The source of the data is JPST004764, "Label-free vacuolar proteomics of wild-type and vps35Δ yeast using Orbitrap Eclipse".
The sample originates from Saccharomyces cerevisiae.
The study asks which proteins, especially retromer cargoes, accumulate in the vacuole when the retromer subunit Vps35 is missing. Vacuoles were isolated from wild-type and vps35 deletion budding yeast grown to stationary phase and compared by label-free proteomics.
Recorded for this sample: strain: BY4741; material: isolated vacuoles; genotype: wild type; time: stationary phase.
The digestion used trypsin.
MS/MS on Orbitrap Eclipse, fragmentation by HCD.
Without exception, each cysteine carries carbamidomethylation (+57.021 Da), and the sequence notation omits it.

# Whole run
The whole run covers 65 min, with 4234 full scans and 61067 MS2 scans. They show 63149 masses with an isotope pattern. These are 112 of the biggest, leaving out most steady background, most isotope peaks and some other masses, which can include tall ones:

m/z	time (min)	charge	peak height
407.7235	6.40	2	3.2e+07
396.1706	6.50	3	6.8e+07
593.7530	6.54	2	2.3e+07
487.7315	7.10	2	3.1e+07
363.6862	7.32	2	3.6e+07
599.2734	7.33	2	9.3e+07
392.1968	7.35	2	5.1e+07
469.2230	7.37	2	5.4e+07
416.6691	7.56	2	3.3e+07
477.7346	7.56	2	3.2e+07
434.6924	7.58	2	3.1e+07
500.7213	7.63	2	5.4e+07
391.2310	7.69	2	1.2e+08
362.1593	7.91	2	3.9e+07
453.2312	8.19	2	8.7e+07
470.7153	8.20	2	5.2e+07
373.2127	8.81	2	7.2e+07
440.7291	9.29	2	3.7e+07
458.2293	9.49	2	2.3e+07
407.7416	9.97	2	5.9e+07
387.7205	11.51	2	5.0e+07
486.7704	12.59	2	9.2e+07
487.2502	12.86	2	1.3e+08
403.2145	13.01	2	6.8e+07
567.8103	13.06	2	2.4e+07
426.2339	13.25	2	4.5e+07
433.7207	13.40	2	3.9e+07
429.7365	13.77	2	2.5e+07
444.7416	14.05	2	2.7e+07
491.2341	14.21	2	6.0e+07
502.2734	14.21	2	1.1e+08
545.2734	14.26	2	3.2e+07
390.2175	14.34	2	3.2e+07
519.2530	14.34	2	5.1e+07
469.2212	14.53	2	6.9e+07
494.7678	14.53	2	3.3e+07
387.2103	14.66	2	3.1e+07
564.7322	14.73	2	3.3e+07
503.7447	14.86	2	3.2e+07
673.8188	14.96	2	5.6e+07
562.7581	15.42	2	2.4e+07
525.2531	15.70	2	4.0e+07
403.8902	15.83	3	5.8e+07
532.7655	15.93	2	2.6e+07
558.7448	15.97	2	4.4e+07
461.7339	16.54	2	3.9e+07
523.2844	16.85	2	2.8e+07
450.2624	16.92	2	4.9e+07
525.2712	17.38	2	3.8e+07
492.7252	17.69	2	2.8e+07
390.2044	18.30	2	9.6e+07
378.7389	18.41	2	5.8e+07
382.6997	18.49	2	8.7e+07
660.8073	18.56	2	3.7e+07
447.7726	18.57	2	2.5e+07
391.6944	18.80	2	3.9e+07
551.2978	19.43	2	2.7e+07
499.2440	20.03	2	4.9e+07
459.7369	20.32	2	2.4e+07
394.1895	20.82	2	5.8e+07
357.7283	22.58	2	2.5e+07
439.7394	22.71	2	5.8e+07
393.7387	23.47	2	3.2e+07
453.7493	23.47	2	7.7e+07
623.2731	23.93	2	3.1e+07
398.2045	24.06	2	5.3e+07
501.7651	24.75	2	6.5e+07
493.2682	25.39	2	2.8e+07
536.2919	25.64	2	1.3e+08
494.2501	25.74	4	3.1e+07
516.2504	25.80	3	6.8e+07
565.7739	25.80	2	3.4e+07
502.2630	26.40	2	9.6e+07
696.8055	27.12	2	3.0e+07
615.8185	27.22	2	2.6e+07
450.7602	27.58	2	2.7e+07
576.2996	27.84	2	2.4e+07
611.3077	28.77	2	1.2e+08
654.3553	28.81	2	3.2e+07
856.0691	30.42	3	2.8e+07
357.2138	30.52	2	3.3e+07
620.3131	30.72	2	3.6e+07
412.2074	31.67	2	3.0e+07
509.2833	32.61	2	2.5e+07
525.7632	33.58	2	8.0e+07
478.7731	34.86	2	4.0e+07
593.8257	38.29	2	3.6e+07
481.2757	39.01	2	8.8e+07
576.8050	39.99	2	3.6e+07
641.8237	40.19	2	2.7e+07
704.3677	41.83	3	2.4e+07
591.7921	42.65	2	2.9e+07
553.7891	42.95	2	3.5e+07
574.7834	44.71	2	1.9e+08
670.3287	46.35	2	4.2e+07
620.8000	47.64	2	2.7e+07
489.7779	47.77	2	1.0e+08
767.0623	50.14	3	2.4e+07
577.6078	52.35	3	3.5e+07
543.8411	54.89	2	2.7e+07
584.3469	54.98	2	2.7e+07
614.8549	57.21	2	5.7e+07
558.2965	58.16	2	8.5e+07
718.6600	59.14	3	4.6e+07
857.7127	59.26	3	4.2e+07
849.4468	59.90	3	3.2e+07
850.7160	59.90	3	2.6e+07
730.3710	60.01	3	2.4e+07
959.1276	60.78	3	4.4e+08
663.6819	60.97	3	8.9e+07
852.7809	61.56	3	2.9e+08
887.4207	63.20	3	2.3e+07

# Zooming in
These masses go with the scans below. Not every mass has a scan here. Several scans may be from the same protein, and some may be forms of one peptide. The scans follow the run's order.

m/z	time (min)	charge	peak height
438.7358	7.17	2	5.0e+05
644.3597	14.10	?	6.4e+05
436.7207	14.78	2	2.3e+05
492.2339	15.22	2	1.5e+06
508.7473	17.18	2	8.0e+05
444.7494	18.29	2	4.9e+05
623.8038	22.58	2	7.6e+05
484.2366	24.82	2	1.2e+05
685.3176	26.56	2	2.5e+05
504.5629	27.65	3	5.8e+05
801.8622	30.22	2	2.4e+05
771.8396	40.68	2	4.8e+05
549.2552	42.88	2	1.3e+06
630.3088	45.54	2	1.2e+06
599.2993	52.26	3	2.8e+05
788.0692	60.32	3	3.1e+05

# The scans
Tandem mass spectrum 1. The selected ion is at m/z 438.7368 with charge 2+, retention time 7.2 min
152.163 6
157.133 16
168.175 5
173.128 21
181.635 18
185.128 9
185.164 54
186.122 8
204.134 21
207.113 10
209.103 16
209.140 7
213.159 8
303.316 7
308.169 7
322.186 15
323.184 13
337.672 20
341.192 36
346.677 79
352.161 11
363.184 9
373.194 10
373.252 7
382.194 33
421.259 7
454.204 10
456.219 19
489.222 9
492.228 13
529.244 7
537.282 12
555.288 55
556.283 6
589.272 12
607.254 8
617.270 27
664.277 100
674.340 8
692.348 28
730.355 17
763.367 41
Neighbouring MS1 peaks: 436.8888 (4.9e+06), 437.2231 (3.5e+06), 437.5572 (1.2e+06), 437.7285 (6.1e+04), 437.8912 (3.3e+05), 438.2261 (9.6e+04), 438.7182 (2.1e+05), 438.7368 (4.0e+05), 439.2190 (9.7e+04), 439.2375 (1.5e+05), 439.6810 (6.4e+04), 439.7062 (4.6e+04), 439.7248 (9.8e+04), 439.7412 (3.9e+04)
Candidates, best first:
1. IAHVDHGK - 0.99
Source protein: Elongation factor 2 (EFT1, P32324)
Ion assignments: 204.13: y2 | 341.19: y3 | 456.22: y4 | 555.29: y5 | 692.35: y6 | 346.68: y6++ | 382.19: y7++ | 185.13: b2 | 322.19: b3 | 421.26: b4 | 730.36: b7 | 186.12: y2-H2O | 323.18: y3-H2O | 537.28: y5-H2O | 674.34: y6-H2O | 337.67: y6-H2O++ | 373.19: y7-H2O++ | 157.13: a2 | 209.10: internal-AH | 308.17: internal-AHV | 352.16: internal-HVD | 489.22: internal-HVDH

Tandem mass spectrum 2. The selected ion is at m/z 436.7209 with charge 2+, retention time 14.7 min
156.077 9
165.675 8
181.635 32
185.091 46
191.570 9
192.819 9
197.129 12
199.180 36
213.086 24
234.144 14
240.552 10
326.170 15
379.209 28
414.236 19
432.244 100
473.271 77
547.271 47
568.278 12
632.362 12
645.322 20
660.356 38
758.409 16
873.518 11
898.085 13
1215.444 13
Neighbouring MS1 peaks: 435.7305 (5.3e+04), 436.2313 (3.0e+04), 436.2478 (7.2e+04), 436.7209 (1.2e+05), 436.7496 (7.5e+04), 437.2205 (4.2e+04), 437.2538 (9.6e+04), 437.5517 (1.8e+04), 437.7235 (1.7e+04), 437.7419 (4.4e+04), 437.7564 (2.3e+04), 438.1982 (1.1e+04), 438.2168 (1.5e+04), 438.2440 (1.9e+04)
Candidates, best first:
1. DPLDPTSK - 0.99
Source protein: Elongation factor 2 (EFT1, P32324)
Ion assignments: 234.14: y2 | 432.24: y4 | 547.27: y5 | 660.36: y6 | 379.21: y7++ | 213.09: b2 | 326.17: b3 | 414.24: y4-H2O | 185.09: a2

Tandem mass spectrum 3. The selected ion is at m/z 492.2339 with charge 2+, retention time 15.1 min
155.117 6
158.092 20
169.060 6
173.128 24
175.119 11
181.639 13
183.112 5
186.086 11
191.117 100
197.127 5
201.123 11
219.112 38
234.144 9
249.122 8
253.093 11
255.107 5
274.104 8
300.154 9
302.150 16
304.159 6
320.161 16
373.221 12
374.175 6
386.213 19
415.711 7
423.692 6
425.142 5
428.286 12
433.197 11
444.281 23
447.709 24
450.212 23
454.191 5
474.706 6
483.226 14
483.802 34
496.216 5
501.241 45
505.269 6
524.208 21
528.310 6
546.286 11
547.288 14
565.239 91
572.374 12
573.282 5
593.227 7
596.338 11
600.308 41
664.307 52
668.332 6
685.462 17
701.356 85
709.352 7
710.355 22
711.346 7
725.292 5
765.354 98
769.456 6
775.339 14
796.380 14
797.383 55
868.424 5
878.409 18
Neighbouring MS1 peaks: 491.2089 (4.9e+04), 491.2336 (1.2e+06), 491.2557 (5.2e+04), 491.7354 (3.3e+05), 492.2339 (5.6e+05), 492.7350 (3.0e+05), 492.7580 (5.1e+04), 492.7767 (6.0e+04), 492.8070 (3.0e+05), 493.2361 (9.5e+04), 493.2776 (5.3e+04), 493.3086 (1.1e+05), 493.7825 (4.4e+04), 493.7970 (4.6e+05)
Candidates, best first:
1. AFTVDQM[Oxidation]R - 0.99
Source protein: Elongation factor 2 (EFT1, P32324)
Ion assignments: 175.12: y1 | 450.21: y3 | 565.24: y4 | 664.31: y5 | 765.35: y6 | 219.11: b2 | 320.16: b3 | 158.09: y1-NH3 | 386.21: y3-CH4SO | 501.24: y4-CH4SO | 600.31: y5-CH4SO | 701.36: y6-CH4SO | 374.18: y6-H2O++ | 447.71: y7-H2O++ | 302.15: b3-H2O | 191.12: a2 | 483.23: precursor-H2O++ | 173.13: internal-TV-CO | 183.11: internal-TV-H2O | 201.12: internal-TV | 249.12: internal-FT

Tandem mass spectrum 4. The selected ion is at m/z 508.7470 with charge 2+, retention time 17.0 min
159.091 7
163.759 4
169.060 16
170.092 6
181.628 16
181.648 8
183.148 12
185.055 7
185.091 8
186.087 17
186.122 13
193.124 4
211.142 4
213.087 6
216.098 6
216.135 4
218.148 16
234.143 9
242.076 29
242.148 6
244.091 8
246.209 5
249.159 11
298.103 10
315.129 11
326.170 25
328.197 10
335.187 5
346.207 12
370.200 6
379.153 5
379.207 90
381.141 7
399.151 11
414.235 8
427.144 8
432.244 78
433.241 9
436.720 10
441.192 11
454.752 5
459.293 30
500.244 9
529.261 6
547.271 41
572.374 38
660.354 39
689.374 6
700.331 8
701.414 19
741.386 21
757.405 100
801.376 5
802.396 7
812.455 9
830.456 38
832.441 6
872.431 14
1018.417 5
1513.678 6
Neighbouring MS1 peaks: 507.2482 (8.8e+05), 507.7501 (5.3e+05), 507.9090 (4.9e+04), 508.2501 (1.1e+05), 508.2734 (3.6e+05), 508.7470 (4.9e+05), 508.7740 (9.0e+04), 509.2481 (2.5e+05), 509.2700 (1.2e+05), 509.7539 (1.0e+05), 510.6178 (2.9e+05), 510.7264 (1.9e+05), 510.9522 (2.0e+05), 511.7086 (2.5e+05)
Compared with scan 2, the neutral mass is about 144.05 Da heavier. Recurring here: scan 2's y2, y4, y5, y6 and y7++.
Candidates, best first:
1. GSDPLDPTSK - 0.99
Source protein: Elongation factor 2 (EFT1, P32324)
Ion assignments: 234.14: y2 | 335.19: y3 | 432.24: y4 | 547.27: y5 | 660.35: y6 | 757.41: y7 | 379.21: y7++ | 872.43: y8 | 436.72: y8++ | 216.14: y2-H2O | 414.24: y4-H2O | 529.26: y5-H2O | 370.20: y7-H2O++ | 242.08: b3-H2O | 183.15: internal-PL-CO | 185.09: internal-DP-CO | 211.14: internal-PL | 213.09: internal-DP | 326.17: internal-DPL

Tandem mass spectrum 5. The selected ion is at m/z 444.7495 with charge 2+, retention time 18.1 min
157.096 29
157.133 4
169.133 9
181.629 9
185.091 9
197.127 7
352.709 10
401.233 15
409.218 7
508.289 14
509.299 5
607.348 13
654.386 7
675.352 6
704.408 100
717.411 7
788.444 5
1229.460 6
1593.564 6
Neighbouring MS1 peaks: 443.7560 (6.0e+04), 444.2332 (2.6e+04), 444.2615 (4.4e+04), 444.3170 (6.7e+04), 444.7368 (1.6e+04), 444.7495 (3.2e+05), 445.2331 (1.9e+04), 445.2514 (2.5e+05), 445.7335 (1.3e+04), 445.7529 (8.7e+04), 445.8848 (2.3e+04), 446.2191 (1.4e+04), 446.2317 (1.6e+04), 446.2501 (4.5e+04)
Candidates, best first:
1. SPPVVAYR - 0.99
Source protein: Elongation factor 2 (EFT1, P32324)
Ion assignments: 409.22: y3 | 508.29: y4 | 607.35: y5 | 704.41: y6 | 352.71: y6++ | 401.23: y7++ | 185.09: b2 | 157.10: a2 | 169.13: internal-PV-CO | 197.13: internal-PV

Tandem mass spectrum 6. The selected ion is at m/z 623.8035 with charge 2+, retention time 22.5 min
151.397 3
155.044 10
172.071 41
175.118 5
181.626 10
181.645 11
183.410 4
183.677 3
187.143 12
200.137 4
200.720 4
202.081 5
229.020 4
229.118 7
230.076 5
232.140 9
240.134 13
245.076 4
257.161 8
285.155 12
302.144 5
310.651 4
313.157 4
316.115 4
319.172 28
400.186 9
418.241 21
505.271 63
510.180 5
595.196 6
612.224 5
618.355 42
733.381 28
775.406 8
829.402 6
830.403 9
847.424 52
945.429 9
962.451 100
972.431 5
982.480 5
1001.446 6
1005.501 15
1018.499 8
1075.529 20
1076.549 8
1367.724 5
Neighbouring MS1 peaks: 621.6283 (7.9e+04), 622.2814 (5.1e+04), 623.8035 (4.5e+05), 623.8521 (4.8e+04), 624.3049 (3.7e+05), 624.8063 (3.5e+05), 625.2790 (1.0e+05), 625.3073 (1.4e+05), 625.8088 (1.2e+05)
Candidates, best first:
1. GNIDNDLSVSGR - 0.99
Source protein: Mitochondrial import receptor subunit TOM40 (TOM40, P23644)
Ion assignments: 175.12: y1 | 232.14: y2 | 319.17: y3 | 418.24: y4 | 505.27: y5 | 618.36: y6 | 733.38: y7 | 847.42: y8 | 962.45: y9 | 1075.53: y10 | 172.07: b2 | 285.16: b3 | 400.19: b4 | 302.14: y3-NH3 | 830.40: y8-NH3 | 945.43: y9-NH3 | 155.04: b2-NH3 | 612.22: b6-NH3 | 257.16: a3 | 202.08: internal-DN-CO | 229.12: internal-ID | 230.08: internal-DN

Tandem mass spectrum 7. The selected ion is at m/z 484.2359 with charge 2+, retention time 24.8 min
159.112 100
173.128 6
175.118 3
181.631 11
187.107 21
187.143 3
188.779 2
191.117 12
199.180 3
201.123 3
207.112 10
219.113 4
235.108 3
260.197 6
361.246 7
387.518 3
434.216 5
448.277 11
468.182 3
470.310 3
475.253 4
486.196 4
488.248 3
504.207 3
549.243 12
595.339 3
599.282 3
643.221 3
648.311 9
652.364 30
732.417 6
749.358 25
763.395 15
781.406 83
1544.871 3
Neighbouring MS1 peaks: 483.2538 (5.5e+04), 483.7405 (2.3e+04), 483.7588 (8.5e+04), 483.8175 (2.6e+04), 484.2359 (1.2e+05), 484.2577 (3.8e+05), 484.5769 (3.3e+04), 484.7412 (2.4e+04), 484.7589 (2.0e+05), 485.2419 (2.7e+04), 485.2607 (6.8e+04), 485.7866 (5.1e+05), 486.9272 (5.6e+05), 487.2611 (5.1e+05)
Compared with scan 3, the neutral mass is about 16.00 Da lighter. Recurring here: that scan's b2 and y1. Shifted by that mass: that scan's y3 to 434.22, y4 to 549.24, y5 to 648.31, y6 to 749.36.
Candidates, best first:
1. AFTVDQMR - 0.99
Source protein: Elongation factor 2 (EFT1, P32324)
Ion assignments: 175.12: y1 | 434.22: y3 | 549.24: y4 | 648.31: y5 | 749.36: y6 | 219.11: b2 | 191.12: a2

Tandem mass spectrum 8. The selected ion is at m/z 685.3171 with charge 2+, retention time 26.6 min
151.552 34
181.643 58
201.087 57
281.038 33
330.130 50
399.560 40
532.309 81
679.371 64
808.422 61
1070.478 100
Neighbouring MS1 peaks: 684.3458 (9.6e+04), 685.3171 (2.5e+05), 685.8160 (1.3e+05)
Candidates, best first:
1. EAVDM[Oxidation]EFGTGAVK - 0.90
Source protein: Valine--tRNA ligase, mitochondrial (VAS1, P07806)
Ion assignments: 532.31: y6 | 679.37: y7 | 808.42: y8 | 1070.48: y10 | 201.09: b2

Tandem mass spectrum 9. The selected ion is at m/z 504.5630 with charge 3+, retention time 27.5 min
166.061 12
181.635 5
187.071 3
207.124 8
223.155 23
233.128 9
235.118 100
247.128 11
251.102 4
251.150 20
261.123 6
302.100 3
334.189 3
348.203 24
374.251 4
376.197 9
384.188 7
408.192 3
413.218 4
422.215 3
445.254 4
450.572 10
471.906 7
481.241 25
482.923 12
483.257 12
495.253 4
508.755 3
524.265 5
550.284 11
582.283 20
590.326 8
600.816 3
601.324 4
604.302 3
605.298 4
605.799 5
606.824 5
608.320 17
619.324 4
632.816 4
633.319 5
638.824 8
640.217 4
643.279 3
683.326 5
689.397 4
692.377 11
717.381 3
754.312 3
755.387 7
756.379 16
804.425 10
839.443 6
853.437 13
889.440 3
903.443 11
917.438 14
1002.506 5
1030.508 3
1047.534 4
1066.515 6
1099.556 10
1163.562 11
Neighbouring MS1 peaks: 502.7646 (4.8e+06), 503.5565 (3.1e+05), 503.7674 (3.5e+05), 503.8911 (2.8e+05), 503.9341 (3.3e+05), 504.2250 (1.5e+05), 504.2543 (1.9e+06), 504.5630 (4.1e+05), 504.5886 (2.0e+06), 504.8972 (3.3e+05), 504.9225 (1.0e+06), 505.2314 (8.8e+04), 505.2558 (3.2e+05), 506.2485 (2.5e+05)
Candidates, best first:
1. ADDYGWDVTDARK - 0.90
Source protein: Elongation factor 2 (EFT1, P32324)
Ion assignments: 374.25: y3 | 590.33: y5 | 689.40: y6 | 804.43: y7 | 1047.53: y9 | 524.27: y9++ | 605.80: y10++ | 187.07: b2 | 302.10: b3 | 1030.51: y9-NH3

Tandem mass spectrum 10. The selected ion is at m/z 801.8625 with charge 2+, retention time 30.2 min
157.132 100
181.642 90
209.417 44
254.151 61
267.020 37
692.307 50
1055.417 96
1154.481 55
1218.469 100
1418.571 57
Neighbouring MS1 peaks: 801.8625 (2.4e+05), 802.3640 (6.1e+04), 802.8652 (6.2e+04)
Candidates, best first:
1. AISLYSEM[Oxidation]SDEDVK - 0.90
Source protein: Elongation factor 2 (EFT1, P32324)
Ion assignments: 692.31: y6 | 1055.42: y9 | 1218.47: y10 | 1418.57: y12 | 1154.48: y10-CH4SO | 254.15: b3-H2O | 157.13: a2

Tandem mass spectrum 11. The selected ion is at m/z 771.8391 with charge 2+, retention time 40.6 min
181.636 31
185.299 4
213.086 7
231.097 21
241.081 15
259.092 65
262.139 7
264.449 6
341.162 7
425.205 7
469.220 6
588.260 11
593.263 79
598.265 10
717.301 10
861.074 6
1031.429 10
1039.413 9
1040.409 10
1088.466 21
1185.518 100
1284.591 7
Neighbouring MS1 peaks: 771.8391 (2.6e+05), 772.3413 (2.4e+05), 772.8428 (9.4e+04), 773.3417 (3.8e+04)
Candidates, best first:
1. EEVPGWQEYYDK - 0.99
Source protein: Elongation factor 2 (EFT1, P32324)
Ion assignments: 262.14: y2 | 425.21: y3 | 588.26: y4 | 717.30: y5 | 1031.43: y7 | 1088.47: y8 | 1185.52: y9 | 593.26: y9++ | 1284.59: y10 | 259.09: b2 | 241.08: b2-H2O | 231.10: a2 | 341.16: internal-PGW | 469.22: internal-PGWQ

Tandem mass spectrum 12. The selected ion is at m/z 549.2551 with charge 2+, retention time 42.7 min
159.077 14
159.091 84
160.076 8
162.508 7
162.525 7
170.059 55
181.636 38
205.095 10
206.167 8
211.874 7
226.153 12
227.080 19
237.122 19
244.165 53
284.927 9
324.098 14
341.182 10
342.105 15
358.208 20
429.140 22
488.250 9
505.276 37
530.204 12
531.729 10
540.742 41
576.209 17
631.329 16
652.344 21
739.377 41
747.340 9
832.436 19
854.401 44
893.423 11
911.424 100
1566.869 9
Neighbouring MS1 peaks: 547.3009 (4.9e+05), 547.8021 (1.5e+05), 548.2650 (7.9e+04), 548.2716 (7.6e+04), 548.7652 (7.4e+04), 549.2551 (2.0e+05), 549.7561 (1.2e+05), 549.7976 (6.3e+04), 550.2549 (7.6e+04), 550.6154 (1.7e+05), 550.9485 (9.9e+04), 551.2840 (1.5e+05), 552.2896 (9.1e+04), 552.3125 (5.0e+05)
Candidates, best first:
1. WGDSFFNPK - 0.99
Source protein: Elongation factor 2 (EFT1, P32324)
Ion assignments: 244.17: y2 | 358.21: y3 | 505.28: y4 | 652.34: y5 | 739.38: y6 | 854.40: y7 | 911.42: y8 | 226.15: y2-H2O | 341.18: y3-NH3 | 488.25: y4-NH3 | 540.74: precursor-NH3++ | 159.09: immonium W

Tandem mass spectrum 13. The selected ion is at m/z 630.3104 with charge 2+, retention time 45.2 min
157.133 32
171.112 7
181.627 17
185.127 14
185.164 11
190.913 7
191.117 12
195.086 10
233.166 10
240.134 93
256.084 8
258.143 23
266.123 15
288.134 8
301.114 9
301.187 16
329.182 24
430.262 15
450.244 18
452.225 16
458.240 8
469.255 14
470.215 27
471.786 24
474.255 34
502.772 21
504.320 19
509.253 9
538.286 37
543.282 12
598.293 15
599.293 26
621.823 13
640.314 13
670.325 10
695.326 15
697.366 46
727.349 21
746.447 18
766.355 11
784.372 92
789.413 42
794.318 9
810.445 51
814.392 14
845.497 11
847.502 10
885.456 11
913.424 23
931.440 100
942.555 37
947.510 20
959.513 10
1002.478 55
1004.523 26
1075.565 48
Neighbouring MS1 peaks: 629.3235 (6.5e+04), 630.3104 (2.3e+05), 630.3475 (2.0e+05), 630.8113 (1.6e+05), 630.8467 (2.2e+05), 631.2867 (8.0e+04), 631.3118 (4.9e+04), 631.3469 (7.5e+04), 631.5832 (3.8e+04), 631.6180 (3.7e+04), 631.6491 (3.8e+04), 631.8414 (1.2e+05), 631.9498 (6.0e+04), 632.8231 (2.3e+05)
Candidates, best first:
1. GTVAFGSGLHGWA - 0.99
Source protein: Elongation factor 2 (EFT1, P32324)
Ion assignments: 470.22: y4 | 640.31: y6 | 727.35: y7 | 784.37: y8 | 931.44: y9 | 1002.48: y10 | 258.14: b3 | 329.18: b4 | 766.36: y8-H2O | 913.42: y9-H2O | 240.13: b3-H2O | 458.24: b5-H2O | 301.19: a4

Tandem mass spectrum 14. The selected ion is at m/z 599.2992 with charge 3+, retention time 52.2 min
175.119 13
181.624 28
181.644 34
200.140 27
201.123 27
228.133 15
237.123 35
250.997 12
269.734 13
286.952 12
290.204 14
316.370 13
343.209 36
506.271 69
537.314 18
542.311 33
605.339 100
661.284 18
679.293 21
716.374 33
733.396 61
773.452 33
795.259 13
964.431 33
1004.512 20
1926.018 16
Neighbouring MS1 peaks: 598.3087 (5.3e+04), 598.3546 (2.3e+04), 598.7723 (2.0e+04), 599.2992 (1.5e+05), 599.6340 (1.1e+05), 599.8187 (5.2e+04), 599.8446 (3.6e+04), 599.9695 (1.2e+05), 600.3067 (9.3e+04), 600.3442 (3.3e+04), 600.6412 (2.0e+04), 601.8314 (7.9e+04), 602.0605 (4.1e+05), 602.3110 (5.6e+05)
Candidates, best first:
1. TYADEVLGDVQVYPAR - 0.99
Source protein: Elongation factor 2 (EFT1, P32324)
Ion assignments: 175.12: y1 | 343.21: y3 | 506.27: y4 | 605.34: y5 | 733.40: y6 | 1004.51: y9 | 679.29: b6 | 964.43: b9 | 716.37: y6-NH3 | 661.28: b6-H2O | 237.12: a2 | 200.14: internal-VQ-CO | 228.13: internal-VQ

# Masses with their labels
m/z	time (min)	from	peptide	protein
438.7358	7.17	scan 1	IAHVDHGK	EFT1
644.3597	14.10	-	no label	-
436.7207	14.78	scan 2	DPLDPTSK	EFT1
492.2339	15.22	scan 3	AFTVDQM[Oxidation]R	EFT1
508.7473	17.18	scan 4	GSDPLDPTSK	EFT1
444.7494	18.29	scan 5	SPPVVAYR	EFT1
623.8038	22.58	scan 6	GNIDNDLSVSGR	TOM40
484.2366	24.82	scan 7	AFTVDQMR	EFT1
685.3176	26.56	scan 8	EAVDM[Oxidation]EFGTGAVK	VAS1
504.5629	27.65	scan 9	ADDYGWDVTDARK	EFT1
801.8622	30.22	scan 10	AISLYSEM[Oxidation]SDEDVK	EFT1
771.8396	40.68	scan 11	EEVPGWQEYYDK	EFT1
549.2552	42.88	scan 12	WGDSFFNPK	EFT1
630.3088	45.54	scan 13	GTVAFGSGLHGWA	EFT1
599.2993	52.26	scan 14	TYADEVLGDVQVYPAR	EFT1
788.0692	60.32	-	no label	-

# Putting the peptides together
- Scans 1, 2, 3, 4, 5, 7, 9, 10, 11, 12, 13 and 14: 11 peptides of Elongation factor 2 (EFT1, P32324). These scans cover residues 3-10, 25-32, 74-87, 191-219, 245-253, 557-564, 620-632, 805-814 and 830-841 of its 842 residues.